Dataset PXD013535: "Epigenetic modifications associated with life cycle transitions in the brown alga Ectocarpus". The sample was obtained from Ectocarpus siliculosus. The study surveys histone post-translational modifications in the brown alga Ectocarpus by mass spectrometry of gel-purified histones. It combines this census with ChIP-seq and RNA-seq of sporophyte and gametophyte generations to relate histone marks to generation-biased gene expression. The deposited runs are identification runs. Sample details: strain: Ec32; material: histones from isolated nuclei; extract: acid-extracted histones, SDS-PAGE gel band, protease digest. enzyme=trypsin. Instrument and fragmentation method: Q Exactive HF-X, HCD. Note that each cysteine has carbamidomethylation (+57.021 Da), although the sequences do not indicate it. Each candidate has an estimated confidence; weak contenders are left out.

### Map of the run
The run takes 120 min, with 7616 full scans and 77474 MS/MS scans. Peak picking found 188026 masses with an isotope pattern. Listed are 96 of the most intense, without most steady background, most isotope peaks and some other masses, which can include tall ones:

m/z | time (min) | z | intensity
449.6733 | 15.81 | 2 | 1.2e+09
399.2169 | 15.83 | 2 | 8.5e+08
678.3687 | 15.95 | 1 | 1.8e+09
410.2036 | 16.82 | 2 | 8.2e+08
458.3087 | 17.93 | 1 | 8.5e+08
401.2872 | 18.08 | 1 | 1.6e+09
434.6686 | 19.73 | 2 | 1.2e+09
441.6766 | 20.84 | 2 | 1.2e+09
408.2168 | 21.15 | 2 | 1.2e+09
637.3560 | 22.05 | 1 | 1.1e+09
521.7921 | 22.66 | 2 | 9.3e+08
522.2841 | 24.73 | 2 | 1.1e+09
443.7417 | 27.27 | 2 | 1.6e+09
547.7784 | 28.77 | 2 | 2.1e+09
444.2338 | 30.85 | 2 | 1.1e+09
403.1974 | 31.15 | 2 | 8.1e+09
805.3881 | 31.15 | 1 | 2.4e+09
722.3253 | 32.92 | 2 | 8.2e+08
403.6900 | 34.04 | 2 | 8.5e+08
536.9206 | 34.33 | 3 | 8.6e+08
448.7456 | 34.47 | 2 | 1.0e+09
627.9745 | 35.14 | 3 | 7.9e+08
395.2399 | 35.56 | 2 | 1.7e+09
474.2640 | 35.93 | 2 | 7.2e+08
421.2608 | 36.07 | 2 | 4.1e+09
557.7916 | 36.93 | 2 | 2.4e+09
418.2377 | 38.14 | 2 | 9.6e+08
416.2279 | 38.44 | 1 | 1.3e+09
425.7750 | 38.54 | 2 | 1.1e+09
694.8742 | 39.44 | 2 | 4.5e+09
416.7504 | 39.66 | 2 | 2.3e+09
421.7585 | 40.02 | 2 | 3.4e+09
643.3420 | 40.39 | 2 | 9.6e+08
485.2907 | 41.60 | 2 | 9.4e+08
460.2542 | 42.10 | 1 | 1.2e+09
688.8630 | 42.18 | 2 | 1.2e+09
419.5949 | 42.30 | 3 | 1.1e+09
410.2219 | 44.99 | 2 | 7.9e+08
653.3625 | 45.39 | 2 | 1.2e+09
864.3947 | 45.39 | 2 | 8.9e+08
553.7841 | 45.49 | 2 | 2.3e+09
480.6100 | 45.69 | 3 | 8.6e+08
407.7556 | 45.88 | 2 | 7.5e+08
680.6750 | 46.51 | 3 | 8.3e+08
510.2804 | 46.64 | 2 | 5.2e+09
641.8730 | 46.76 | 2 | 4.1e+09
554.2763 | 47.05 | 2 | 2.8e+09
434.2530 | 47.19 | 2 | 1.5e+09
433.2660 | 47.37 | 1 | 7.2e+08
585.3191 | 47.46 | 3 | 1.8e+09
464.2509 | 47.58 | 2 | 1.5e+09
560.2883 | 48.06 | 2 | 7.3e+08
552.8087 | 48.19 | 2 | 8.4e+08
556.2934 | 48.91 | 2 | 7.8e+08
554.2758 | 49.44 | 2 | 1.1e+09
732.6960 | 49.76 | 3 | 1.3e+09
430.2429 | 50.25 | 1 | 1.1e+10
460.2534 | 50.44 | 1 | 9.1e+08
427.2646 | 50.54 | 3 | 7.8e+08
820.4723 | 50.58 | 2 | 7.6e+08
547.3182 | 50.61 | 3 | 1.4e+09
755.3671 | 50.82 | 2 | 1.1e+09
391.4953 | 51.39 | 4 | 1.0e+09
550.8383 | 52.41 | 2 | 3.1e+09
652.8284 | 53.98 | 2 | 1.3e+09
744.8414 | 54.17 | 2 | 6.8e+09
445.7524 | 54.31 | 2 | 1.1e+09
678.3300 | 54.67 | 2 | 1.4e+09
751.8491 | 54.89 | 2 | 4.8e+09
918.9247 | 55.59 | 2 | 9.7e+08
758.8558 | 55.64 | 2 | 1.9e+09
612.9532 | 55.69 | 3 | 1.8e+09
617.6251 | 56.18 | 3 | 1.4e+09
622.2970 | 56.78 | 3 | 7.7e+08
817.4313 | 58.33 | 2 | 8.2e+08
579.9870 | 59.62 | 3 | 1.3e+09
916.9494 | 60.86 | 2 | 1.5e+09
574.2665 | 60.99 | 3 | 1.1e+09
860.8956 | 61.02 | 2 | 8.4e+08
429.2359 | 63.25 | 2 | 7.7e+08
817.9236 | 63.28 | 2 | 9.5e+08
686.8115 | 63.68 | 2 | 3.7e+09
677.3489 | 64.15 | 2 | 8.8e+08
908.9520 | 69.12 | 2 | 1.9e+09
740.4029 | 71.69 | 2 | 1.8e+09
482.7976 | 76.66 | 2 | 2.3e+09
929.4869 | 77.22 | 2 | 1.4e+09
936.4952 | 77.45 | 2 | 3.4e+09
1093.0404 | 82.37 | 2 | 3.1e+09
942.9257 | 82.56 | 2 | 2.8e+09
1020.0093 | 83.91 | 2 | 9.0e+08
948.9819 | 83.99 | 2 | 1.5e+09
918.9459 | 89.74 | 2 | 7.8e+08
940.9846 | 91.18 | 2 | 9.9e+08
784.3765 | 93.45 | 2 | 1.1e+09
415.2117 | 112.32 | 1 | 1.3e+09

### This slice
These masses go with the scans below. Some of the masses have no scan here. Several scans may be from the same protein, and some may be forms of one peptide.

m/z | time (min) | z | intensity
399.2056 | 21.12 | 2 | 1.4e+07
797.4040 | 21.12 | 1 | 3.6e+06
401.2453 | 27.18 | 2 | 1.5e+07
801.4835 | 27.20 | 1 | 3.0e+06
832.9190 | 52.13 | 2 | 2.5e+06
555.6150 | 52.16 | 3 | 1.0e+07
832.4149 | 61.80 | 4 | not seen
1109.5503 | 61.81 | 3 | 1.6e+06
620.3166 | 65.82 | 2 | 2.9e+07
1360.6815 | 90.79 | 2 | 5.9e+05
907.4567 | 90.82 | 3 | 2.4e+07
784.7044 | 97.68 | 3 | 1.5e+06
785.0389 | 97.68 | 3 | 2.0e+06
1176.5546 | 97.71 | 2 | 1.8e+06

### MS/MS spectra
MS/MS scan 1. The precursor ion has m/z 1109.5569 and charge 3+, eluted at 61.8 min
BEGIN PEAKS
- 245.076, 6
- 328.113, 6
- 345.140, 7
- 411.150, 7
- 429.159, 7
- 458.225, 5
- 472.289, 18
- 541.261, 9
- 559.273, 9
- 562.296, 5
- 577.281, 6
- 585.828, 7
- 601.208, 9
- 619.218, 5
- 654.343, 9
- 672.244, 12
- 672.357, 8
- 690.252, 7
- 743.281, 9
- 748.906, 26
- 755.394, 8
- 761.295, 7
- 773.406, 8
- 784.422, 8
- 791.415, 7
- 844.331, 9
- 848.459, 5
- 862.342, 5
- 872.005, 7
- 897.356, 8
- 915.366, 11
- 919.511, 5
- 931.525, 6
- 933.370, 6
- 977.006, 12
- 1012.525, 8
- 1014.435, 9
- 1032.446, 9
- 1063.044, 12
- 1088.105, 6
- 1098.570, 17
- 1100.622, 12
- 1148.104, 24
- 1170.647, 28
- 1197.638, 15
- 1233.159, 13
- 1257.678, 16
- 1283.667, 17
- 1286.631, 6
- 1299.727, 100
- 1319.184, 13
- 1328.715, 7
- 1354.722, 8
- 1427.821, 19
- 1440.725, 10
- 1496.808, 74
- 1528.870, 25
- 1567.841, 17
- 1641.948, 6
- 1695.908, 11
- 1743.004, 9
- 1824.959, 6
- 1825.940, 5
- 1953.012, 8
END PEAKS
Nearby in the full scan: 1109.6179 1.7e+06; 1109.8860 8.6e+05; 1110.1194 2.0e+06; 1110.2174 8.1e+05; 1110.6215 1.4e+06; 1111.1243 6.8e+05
Possible peptides:
#1 EDTTGDAATAVVATAGAEGAAPAASPAATETKPSLR, fairly confident
Fragment matches:
| m/z | ion |
|---|---|
| 245.076 | b2 |
| 328.113 | b3-H2O |
| 345.140 | internal-TGDA |
| 429.159 | b4-H2O |
| 472.289 | y4 |
| 585.828 | y11(2+) |
| 601.208 | b6-H2O |
| 619.218 | b6 |
| 672.244 | b7-H2O |
| 690.252 | b7 |
| 743.281 | b8-H2O |
| 748.906 | y15(2+) |
| 761.295 | b8 |
| 784.422 | y16(2+) |
| 844.331 | b9-H2O |
| 848.459 | y18(2+) |
| 862.342 | b9 |
| 915.366 | b10-H2O |
| 931.525 | y8 |
| 933.370 | b10 |
| 977.006 | y21(2+) |
| 1012.525 | y22(2+) |
| 1014.435 | b11-H2O |
| 1032.446 | b11 |
| 1063.044 | y23(2+) |
| 1098.570 | y24(2+) |
| 1148.104 | y25(2+) |
| 1170.647 | y11 |
| 1197.638 | y26(2+) |
| 1233.159 | y27(2+) |
| 1257.678 | y12 |
| 1283.667 | y28(2+) |
| 1319.184 | y29(2+) |
| 1328.715 | y13 |
| 1354.722 | y30(2+) |
| 1440.725 | y32(2+) |
| 1496.808 | y15 |
| 1567.841 | y16 |
| 1695.908 | y18 |
| 1824.959 | y19 |
| 1953.012 | y21 |

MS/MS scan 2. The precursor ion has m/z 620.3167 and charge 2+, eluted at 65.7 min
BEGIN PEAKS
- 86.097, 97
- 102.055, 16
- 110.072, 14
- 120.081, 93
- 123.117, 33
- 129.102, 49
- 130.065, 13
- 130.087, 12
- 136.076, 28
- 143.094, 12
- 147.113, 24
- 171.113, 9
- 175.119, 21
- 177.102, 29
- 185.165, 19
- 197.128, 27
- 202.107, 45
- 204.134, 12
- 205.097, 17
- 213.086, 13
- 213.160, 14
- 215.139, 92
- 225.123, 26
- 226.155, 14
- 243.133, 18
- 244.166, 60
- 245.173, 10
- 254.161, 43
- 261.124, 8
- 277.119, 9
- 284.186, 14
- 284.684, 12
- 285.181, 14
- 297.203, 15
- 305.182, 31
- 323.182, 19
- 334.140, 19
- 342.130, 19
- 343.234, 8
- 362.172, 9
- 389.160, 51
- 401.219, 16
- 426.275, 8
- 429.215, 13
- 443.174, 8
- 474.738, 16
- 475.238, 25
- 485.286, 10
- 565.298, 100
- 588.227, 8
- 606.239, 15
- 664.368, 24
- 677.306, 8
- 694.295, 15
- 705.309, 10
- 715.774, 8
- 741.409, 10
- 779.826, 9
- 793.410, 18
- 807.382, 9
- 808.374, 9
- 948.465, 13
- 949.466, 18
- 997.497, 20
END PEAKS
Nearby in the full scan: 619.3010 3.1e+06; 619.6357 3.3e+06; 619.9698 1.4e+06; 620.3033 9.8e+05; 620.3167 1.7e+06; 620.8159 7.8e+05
Possible peptides:
#1 ELGFEVPYTGK, confident
Fragment matches:
| m/z | ion |
|---|---|
| 86.097 | imm(L/I) |
| 102.055 | a1 |
| 120.081 | imm(F) |
| 129.102 | y1-H2O |
| 130.087 | y1-NH3 |
| 136.076 | imm(Y) |
| 147.113 | y1 |
| 171.113 | internal-LG |
| 177.102 | internal-GF-CO |
| 197.128 | internal-VP |
| 204.134 | y2 |
| 205.097 | internal-GF |
| 215.139 | a2 |
| 225.123 | b2-H2O |
| 243.133 | b2 |
| 261.124 | internal-PY |
| 277.119 | internal-FE |
| 305.182 | y3 |
| 334.140 | internal-GFE |
| 362.172 | internal-PYT |
| 429.215 | b4-H2O |
| 565.298 | y5 |
| 664.368 | y6 |
| 793.410 | y7 |
| 997.497 | y9 |

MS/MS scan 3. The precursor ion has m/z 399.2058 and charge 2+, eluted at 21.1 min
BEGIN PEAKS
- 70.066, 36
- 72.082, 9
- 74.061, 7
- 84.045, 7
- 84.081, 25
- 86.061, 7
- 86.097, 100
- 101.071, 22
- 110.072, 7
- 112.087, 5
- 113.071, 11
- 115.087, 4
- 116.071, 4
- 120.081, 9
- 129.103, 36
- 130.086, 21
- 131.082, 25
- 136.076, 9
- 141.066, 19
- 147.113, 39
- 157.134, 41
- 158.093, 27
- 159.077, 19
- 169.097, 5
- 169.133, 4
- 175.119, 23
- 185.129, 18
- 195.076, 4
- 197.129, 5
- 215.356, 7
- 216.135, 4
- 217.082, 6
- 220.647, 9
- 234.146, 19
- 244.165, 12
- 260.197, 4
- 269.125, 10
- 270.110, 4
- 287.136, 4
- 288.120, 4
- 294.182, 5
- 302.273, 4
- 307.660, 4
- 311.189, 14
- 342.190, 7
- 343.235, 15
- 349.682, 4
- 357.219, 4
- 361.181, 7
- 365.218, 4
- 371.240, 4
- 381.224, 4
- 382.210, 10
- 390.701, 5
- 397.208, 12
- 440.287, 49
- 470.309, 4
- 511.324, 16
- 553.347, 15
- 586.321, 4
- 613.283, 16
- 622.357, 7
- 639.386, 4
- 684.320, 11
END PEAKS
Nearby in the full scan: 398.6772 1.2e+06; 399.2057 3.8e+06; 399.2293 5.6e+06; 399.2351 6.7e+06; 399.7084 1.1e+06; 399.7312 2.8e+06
Possible peptides:
#1 LASEYSK, confident
Fragment matches:
| m/z | ion |
|---|---|
| 84.045 | imm(E-H2O) |
| 84.081 | imm(K-NH3) |
| 86.097 | imm(L/I) |
| 129.103 | y1-H2O |
| 130.086 | y1-NH3 |
| 136.076 | imm(Y) |
| 147.113 | y1 |
| 157.134 | a2 |
| 185.129 | b2 |
| 216.135 | y2-H2O |
| 234.146 | y2 |
| 244.165 | a3 |
| 270.110 | internal-ASE-H2O |
| 288.120 | internal-ASE |
| 397.208 | y3 |
| 613.283 | y5 |
| 684.320 | y6 |

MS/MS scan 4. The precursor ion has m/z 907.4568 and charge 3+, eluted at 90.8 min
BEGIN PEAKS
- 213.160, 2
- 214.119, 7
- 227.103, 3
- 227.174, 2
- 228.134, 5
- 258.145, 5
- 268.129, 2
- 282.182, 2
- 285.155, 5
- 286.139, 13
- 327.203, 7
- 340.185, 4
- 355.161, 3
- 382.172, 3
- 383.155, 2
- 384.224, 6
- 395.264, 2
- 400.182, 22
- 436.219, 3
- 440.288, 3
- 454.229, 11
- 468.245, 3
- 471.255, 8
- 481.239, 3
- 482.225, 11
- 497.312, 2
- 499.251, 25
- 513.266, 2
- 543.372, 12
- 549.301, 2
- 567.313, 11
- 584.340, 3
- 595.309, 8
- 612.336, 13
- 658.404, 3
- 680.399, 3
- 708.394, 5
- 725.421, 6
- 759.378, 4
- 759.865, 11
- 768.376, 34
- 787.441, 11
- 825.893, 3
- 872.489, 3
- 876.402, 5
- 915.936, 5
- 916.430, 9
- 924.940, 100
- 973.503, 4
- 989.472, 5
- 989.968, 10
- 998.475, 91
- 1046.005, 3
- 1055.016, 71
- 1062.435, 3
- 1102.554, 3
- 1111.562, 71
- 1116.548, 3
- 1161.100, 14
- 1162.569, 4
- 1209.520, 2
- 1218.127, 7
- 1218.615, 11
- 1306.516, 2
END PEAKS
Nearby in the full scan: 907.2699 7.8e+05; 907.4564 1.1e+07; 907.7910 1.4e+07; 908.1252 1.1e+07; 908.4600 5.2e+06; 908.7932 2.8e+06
Possible peptides:
#1 DGLNVLLFPTDQGTFEADEDRVIR, confident
Fragment matches:
| m/z | ion |
|---|---|
| 213.160 | internal-VL |
| 214.119 | internal-NV |
| 227.174 | internal-LL |
| 228.134 | internal-LN |
| 258.145 | a3 |
| 268.129 | b3-H2O |
| 285.155 | internal-GLN |
| 286.139 | b3 |
| 327.203 | internal-LNV |
| 382.172 | b4-H2O |
| 383.155 | b4-NH3 |
| 384.224 | internal-GLNV |
| 400.182 | b4 |
| 440.288 | internal-LNVL |
| 471.255 | a5 |
| 481.239 | b5-H2O |
| 482.225 | b5-NH3 |
| 499.251 | b5 |
| 543.372 | y4 |
| 584.340 | a6 |
| 595.309 | b6-NH3 |
| 612.336 | b6 |
| 658.404 | y5 |
| 708.394 | b7-NH3 |
| 725.421 | b7 |
| 759.378 | y13-H2O(2+) |
| 759.865 | y13-NH3(2+) |
| 768.376 | y13(2+) |
| 787.441 | y6 |
| 825.893 | y14(2+) |
| 872.489 | b8 |
| 915.936 | y16-H2O(2+) |
| 916.430 | y16-NH3(2+) |
| 924.940 | y16(2+) |
| 973.503 | y8 |
| 989.472 | y17-H2O(2+) |
| 989.968 | y17-NH3(2+) |
| 998.475 | y17(2+) |
| 1046.005 | y18-H2O(2+) |
| 1055.016 | y18(2+) |
| 1102.554 | y9 |
| 1111.562 | y19(2+) |
| 1161.100 | y20(2+) |
| 1218.127 | y21(2+) |

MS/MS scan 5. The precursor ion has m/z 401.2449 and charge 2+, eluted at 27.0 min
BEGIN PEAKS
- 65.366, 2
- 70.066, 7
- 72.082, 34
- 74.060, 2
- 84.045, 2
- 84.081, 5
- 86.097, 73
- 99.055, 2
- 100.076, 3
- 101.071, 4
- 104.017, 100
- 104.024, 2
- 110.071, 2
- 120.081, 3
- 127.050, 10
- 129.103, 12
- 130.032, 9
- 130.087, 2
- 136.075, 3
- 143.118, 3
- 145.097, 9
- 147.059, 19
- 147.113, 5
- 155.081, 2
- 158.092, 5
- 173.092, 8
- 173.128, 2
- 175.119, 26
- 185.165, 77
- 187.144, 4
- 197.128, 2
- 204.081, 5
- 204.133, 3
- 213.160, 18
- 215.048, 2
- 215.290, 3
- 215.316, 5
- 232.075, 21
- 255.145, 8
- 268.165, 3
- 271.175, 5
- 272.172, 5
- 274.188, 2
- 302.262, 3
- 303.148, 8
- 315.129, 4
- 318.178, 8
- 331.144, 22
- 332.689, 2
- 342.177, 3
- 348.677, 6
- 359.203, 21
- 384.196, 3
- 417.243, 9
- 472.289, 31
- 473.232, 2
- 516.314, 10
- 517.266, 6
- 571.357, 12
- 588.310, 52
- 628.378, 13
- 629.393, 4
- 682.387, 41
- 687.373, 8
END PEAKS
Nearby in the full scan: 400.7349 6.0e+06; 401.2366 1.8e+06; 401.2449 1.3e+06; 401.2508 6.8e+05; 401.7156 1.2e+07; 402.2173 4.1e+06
Possible peptides:
#1 ATLVVNGK, fairly confident
Fragment matches:
| m/z | ion |
|---|---|
| 72.082 | imm(V) |
| 74.060 | imm(T) |
| 84.081 | imm(K-NH3) |
| 86.097 | imm(L/I) |
| 129.103 | y1-H2O |
| 130.087 | y1-NH3 |
| 145.097 | a2 |
| 147.113 | y1 |
| 155.081 | b2-H2O |
| 173.092 | b2 |
| 204.133 | y2 |
| 268.165 | b3-H2O |
| 318.178 | y3 |
| 417.243 | y4 |
| 516.314 | y5 |
| 629.393 | y6 |

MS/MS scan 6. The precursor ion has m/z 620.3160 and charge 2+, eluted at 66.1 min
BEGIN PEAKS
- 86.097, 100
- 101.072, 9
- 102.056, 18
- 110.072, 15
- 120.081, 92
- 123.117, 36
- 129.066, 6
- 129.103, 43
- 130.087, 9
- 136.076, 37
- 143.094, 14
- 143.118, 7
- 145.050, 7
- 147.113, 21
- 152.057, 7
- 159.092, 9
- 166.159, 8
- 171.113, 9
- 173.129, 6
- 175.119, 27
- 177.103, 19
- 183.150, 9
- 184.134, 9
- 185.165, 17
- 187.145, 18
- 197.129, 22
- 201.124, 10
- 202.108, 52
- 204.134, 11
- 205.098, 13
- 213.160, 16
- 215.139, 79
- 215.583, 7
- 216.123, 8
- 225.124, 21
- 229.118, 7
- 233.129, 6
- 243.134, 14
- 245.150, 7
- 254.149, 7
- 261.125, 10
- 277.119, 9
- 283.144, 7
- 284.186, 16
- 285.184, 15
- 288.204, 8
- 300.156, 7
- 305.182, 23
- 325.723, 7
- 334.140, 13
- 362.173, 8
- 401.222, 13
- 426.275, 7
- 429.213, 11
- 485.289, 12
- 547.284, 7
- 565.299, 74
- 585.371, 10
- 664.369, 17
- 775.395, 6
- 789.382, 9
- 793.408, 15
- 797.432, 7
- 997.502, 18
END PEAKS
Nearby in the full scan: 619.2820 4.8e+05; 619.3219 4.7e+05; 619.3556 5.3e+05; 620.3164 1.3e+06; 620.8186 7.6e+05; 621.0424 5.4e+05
Same precursor as scan 2 and at about the same time. Recurring here: that scan's b2, y1, y2, y3, y5, y6, y7 and y9.
Possible peptides:
#1 ELGFEVPYTGK, confident
Fragment matches:
| m/z | ion |
|---|---|
| 86.097 | imm(L/I) |
| 102.056 | a1 |
| 120.081 | imm(F) |
| 129.103 | y1-H2O |
| 130.087 | y1-NH3 |
| 136.076 | imm(Y) |
| 143.118 | internal-LG-CO |
| 147.113 | y1 |
| 171.113 | internal-LG |
| 177.103 | internal-GF-CO |
| 197.129 | internal-VP |
| 201.124 | internal-EV-CO |
| 204.134 | y2 |
| 205.098 | internal-GF |
| 215.139 | a2 |
| 225.124 | b2-H2O |
| 229.118 | internal-EV |
| 233.129 | internal-PY-CO |
| 243.134 | b2 |
| 261.125 | internal-PY |
| 277.119 | internal-FE |
| 300.156 | b3 |
| 305.182 | y3 |
| 334.140 | internal-GFE |
| 362.173 | internal-PYT |
| 429.213 | b4-H2O |
| 547.284 | y5-H2O |
| 565.299 | y5 |
| 664.369 | y6 |
| 775.395 | y7-H2O |
| 793.408 | y7 |
| 997.502 | y9 |

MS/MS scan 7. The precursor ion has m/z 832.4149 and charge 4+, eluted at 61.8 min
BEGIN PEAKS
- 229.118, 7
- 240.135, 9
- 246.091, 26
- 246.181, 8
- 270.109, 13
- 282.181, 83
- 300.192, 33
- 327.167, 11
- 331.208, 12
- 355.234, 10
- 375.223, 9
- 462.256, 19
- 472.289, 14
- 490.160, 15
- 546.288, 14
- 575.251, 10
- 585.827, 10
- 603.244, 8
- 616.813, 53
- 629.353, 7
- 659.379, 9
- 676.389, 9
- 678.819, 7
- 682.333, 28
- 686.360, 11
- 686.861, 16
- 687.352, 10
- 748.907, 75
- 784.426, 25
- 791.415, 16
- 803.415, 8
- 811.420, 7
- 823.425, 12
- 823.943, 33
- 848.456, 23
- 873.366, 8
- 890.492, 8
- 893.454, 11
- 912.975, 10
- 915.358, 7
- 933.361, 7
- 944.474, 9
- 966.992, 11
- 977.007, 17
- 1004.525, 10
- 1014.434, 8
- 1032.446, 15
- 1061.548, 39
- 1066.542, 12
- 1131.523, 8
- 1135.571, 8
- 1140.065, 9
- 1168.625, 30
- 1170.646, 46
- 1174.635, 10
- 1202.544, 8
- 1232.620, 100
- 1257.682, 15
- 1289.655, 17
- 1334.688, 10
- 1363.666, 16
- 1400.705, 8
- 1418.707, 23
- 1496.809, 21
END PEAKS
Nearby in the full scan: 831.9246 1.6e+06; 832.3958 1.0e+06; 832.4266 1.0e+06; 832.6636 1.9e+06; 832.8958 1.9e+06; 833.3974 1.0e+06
The same neutral mass as scan 1, in a different charge state and at about the same time. Shared peaks include that scan's y11, y11(2+), y12, y15, y15(2+), y16(2+), y18(2+) and y21(2+).
Possible peptides:
#1 EDTTGDAATAVVATAGAEGAAPAASPAATETKPSLR, fairly confident
Fragment matches:
| m/z | ion |
|---|---|
| 240.135 | internal-AAP |
| 327.167 | internal-PAAS |
| 472.289 | y4 |
| 585.827 | y11(2+) |
| 748.907 | y15(2+) |
| 784.426 | y16(2+) |
| 848.456 | y18(2+) |
| 912.975 | y19(2+) |
| 977.007 | y21(2+) |
| 1014.434 | b11-H2O |
| 1032.446 | b11 |
| 1066.542 | y35(3+) |
| 1131.523 | b12 |
| 1170.646 | y11 |
| 1202.544 | b13 |
| 1257.682 | y12 |
| 1496.809 | y15 |

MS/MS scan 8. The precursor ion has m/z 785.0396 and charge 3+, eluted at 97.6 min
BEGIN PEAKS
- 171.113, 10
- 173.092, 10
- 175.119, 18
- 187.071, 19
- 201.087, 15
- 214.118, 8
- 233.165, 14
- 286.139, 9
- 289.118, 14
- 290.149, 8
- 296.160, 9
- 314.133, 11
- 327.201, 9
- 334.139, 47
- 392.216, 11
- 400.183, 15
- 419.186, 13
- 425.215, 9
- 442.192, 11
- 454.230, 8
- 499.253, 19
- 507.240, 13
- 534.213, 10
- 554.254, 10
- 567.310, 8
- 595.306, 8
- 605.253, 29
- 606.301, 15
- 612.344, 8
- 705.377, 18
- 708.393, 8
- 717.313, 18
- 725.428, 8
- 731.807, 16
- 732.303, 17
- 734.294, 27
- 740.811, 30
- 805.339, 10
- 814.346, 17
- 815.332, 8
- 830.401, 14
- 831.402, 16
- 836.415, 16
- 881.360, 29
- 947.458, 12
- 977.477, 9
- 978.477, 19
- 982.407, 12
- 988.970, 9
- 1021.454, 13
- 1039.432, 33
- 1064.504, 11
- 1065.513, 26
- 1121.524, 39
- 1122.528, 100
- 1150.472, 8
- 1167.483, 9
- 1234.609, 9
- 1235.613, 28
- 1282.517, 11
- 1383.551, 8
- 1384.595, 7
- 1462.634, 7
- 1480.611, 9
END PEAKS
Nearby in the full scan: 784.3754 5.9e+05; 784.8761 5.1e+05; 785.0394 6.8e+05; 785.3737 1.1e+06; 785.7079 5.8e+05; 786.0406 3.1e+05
Possible peptides:
#1 DGLNVLLFPTDQGTFEADEDR at M+1, confident
Fragment matches:
| m/z | ion |
|---|---|
| 175.119 | y1 |
| 286.139 | b3 |
| 290.149 | y2 |
| 314.133 | internal-PTD |
| 327.201 | internal-LNV |
| 400.183 | b4 |
| 419.186 | y3 |
| 442.192 | internal-PTDQ |
| 499.253 | b5 |
| 534.213 | y4 |
| 595.306 | b6-NH3 |
| 605.253 | y5 |
| 612.344 | b6 |
| 708.393 | b7-NH3 |
| 725.428 | b7 |
| 731.807 | y13-H2O(2+) |
| 732.303 | y13-NH3(2+) |
| 734.294 | y6 |
| 740.811 | y13(2+) |
| 805.339 | y14-H2O(2+) |
| 814.346 | y14(2+) |
| 881.360 | y7 |
| 982.407 | y8 |
| 1039.432 | y9 |
| 1150.472 | y10-NH3 |
| 1167.483 | y10 |
| 1282.517 | y11 |
| 1383.551 | y12 |
| 1480.611 | y13 |

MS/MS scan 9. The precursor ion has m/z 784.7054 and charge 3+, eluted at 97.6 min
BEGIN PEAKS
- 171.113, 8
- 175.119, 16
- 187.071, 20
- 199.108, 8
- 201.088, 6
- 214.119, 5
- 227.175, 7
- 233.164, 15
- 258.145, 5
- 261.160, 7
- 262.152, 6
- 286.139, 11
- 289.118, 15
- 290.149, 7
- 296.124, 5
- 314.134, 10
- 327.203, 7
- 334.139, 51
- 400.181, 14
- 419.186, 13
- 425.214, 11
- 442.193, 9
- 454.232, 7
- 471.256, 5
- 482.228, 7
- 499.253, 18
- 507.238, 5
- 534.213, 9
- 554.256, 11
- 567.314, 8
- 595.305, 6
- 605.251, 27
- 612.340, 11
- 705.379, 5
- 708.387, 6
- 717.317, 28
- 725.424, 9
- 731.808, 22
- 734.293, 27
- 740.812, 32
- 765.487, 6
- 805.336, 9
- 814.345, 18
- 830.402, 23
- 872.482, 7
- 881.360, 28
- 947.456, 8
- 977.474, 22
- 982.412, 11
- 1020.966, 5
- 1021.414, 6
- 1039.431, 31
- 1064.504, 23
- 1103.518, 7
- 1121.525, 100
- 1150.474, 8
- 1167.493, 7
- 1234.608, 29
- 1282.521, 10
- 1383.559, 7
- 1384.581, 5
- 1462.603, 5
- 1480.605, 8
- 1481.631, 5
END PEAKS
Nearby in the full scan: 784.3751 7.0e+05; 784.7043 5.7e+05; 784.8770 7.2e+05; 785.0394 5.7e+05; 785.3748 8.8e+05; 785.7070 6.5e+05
Relative to scan 4, the neutral mass is about 368.25 Da lighter. Shared peaks include that scan's b3, b4, b5, b6, b7 and b8. Moved by the same mass: scan 4's y4 to 175.119 (y1 here), y5 to 290.149 (y2 here), y6 to 419.186 (y3 here), y8 to 605.251 (y5 here), y9 to 734.293 (y6 here).
Possible peptides:
#1 DGLNVLLFPTDQGTFEADEDR, confident
Fragment matches:
| m/z | ion |
|---|---|
| 171.113 | internal-GL |
| 175.119 | y1 |
| 199.108 | internal-PT |
| 201.088 | internal-EA |
| 214.119 | internal-NV |
| 227.175 | internal-LL |
| 233.164 | internal-LF-CO |
| 258.145 | a3 |
| 261.160 | internal-LF |
| 286.139 | b3 |
| 290.149 | y2 |
| 296.124 | internal-PTD-H2O |
| 314.134 | internal-PTD |
| 327.203 | internal-LNV |
| 400.181 | b4 |
| 419.186 | y3 |
| 442.193 | internal-PTDQ |
| 471.256 | a5 |
| 482.228 | b5-NH3 |
| 499.253 | b5 |
| 534.213 | y4 |
| 595.305 | b6-NH3 |
| 605.251 | y5 |
| 612.340 | b6 |
| 708.387 | b7-NH3 |
| 725.424 | b7 |
| 731.808 | y13-H2O(2+) |
| 734.293 | y6 |
| 740.812 | y13(2+) |
| 805.336 | y14-H2O(2+) |
| 814.345 | y14(2+) |
| 872.482 | b8 |
| 881.360 | y7 |
| 982.412 | y8 |
| 1021.414 | y9-H2O |
| 1039.431 | y9 |
| 1150.474 | y10-NH3 |
| 1167.493 | y10 |
| 1282.521 | y11 |
| 1383.559 | y12 |
| 1462.603 | y13-H2O |
| 1480.605 | y13 |
Looks chimeric with: DAFLGSFLYEYSR (2+), giving b2 187.071, y2 262.152, b3 334.139, y3 425.214, y4 554.256, y5 717.317, y6 830.402, y7 977.474, y8 1064.504, y9 1121.525, y10 1234.608

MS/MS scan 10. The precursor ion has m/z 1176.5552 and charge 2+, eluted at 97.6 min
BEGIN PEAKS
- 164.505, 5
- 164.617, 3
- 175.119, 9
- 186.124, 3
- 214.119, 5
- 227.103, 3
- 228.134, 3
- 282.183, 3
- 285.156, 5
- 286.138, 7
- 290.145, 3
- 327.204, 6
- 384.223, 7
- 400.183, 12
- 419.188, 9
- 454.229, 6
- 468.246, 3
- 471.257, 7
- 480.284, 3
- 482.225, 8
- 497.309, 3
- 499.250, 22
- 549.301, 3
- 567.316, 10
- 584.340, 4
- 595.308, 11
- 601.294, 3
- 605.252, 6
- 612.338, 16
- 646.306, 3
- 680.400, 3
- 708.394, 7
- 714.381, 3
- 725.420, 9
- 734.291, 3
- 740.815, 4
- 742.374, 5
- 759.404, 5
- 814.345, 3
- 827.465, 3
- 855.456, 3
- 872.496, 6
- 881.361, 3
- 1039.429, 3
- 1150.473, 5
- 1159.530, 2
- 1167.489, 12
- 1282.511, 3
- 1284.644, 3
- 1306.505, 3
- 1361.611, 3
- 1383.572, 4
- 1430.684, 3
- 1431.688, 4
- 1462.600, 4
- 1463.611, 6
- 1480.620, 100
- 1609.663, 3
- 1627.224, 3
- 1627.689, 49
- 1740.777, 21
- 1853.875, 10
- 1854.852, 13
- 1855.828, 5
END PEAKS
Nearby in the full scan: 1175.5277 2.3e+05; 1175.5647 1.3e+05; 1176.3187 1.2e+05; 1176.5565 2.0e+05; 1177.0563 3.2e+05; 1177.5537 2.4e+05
The same neutral mass as scan 9, in a different charge state and at about the same time. Shared peaks include scan 9's y7, y9, y10, y11, y12, y13, y13(2+) and y14(2+).
Possible peptides:
#1 DGLNVLLFPTDQGTFEADEDR, confident
Fragment matches:
| m/z | ion |
|---|---|
| 175.119 | y1 |
| 186.124 | internal-NV-CO |
| 214.119 | internal-NV |
| 228.134 | internal-LN |
| 285.156 | internal-GLN |
| 286.138 | b3 |
| 290.145 | y2 |
| 327.204 | internal-LNV |
| 384.223 | internal-GLNV |
| 400.183 | b4 |
| 419.188 | y3 |
| 471.257 | a5 |
| 482.225 | b5-NH3 |
| 499.250 | b5 |
| 584.340 | a6 |
| 595.308 | b6-NH3 |
| 605.252 | y5 |
| 612.338 | b6 |
| 708.394 | b7-NH3 |
| 725.420 | b7 |
| 734.291 | y6 |
| 740.815 | y13(2+) |
| 814.345 | y14(2+) |
| 855.456 | b8-NH3 |
| 872.496 | b8 |
| 881.361 | y7 |
| 1039.429 | y9 |
| 1150.473 | y10-NH3 |
| 1167.489 | y10 |
| 1282.511 | y11 |
| 1383.572 | y12 |
| 1462.600 | y13-H2O |
| 1463.611 | y13-NH3 |
| 1480.620 | y13 |
| 1609.663 | y14-H2O |
| 1627.689 | y14 |
| 1740.777 | y15 |
| 1853.875 | y16 |

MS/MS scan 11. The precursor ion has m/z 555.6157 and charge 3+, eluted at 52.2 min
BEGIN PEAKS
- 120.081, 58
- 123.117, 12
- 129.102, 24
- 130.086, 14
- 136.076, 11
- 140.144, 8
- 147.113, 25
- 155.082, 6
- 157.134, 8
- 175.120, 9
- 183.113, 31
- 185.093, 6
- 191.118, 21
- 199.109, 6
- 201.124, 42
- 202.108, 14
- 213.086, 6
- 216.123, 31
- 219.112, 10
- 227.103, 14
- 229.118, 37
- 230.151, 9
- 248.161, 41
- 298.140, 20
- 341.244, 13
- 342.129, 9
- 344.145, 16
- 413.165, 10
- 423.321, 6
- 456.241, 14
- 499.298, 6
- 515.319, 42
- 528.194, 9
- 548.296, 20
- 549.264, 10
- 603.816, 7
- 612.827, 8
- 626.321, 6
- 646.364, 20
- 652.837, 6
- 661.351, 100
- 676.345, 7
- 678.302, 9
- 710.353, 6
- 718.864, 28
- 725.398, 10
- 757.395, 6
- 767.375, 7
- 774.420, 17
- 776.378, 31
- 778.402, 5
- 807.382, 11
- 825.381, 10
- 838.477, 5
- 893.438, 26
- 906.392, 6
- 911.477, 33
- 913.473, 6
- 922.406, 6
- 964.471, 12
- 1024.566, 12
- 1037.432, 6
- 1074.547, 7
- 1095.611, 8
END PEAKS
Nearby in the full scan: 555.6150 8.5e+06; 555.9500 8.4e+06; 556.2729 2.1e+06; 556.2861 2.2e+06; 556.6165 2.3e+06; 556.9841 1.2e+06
Possible peptides:
#1 LDDPEALHQMPGITK, confident
Fragment matches:
| m/z | ion |
|---|---|
| 129.102 | y1-H2O |
| 130.086 | y1-NH3 |
| 147.113 | y1 |
| 155.082 | internal-PG |
| 185.093 | internal-DP-CO |
| 199.109 | internal-PE-CO |
| 201.124 | a2 |
| 213.086 | internal-DP |
| 227.103 | internal-PE |
| 229.118 | b2 |
| 230.151 | y2-H2O |
| 248.161 | y2 |
| 298.140 | internal-PEA |
| 342.129 | internal-DPE |
| 344.145 | b3 |
| 413.165 | internal-DPEA |
| 456.241 | y8(2+) |
| 515.319 | y5 |
| 603.816 | y11-H2O(2+) |
| 612.827 | y11(2+) |
| 646.364 | y6 |
| 652.837 | y12-NH3(2+) |
| 661.351 | y12(2+) |
| 676.345 | internal-PEALHQ |
| 710.353 | y13-NH3(2+) |
| 718.864 | y13(2+) |
| 757.395 | y7-NH3 |
| 767.375 | y14-H2O(2+) |
| 774.420 | y7 |
| 776.378 | y14(2+) |
| 911.477 | y8 |
| 1024.566 | y9 |

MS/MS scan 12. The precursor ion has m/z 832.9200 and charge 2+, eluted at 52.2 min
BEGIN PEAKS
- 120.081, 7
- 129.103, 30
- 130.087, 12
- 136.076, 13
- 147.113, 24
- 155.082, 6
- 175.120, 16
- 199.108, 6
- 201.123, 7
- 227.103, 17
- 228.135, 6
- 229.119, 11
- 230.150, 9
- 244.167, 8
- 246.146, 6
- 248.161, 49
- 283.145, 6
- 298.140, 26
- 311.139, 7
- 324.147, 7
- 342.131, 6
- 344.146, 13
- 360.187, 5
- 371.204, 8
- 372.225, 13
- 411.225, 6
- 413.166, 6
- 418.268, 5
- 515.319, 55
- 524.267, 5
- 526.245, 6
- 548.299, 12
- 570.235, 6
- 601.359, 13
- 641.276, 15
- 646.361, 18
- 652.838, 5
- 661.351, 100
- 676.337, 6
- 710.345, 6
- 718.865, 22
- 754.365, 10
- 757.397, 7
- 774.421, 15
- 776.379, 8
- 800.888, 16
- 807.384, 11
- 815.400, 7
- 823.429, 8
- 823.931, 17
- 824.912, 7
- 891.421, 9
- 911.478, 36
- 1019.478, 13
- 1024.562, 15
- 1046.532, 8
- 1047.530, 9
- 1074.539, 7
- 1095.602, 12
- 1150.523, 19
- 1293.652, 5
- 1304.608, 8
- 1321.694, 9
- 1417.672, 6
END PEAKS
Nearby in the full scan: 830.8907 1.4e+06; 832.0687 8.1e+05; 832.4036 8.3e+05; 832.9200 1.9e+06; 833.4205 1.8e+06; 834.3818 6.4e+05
Same neutral mass as scan 11, in a different charge state and at about the same time. Recurring here: scan 11's y5, y6, y7, y8, y9, y12(2+), y13(2+) and y14(2+).
Possible peptides:
#1 LDDPEALHQMPGITK, confident
Fragment matches:
| m/z | ion |
|---|---|
| 129.103 | y1-H2O |
| 130.087 | y1-NH3 |
| 147.113 | y1 |
| 155.082 | internal-PG |
| 199.108 | internal-PE-CO |
| 201.123 | a2 |
| 227.103 | internal-PE |
| 229.119 | b2 |
| 230.150 | y2-H2O |
| 248.161 | y2 |
| 298.140 | internal-PEA |
| 342.131 | internal-DPE |
| 344.146 | b3 |
| 411.225 | internal-PEAL |
| 413.166 | internal-DPEA |
| 418.268 | y4 |
| 515.319 | y5 |
| 548.299 | y10(2+) |
| 570.235 | b5 |
| 641.276 | b6 |
| 646.361 | y6 |
| 652.838 | y12-NH3(2+) |
| 661.351 | y12(2+) |
| 710.345 | y13-NH3(2+) |
| 718.865 | y13(2+) |
| 754.365 | b7 |
| 757.397 | y7-NH3 |
| 774.421 | y7 |
| 776.379 | y14(2+) |
| 891.421 | b8 |
| 911.478 | y8 |
| 1019.478 | b9 |
| 1024.562 | y9 |
| 1095.602 | y10 |
| 1150.523 | b10 |
| 1321.694 | y12 |
| 1417.672 | b13 |

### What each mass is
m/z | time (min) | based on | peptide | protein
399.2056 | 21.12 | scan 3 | LASEYSK | GPX
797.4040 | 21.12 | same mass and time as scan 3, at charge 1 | LASEYSK | GPX
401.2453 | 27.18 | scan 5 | ATLVVNGK | GPX
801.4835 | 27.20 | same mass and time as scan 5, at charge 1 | ATLVVNGK | GPX
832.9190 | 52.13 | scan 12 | LDDPEALHQMPGITK | GPX
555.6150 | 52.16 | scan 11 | LDDPEALHQMPGITK | GPX
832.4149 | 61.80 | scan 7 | EDTTGDAATAVVATAGAEGAAPAASPAATETKPSLR | GPX
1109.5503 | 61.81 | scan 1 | EDTTGDAATAVVATAGAEGAAPAASPAATETKPSLR | GPX
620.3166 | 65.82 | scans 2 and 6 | ELGFEVPYTGK | GPX
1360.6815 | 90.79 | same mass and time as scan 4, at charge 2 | DGLNVLLFPTDQGTFEADEDRVIR | GPX
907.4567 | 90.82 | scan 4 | DGLNVLLFPTDQGTFEADEDRVIR | GPX
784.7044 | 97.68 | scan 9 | DGLNVLLFPTDQGTFEADEDR | GPX
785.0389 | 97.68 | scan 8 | DGLNVLLFPTDQGTFEADEDR at M+1 | GPX
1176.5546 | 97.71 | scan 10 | DGLNVLLFPTDQGTFEADEDR | GPX

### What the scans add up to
- Scans 1, 2, 3, 4, 5, 6, 7, 8, 9, 10, 11 and 12: 7 peptides of Glutathione peroxidase (GPX, D7G2W3). These scans cover residues 56-102 and 114-167 of its 290 residues.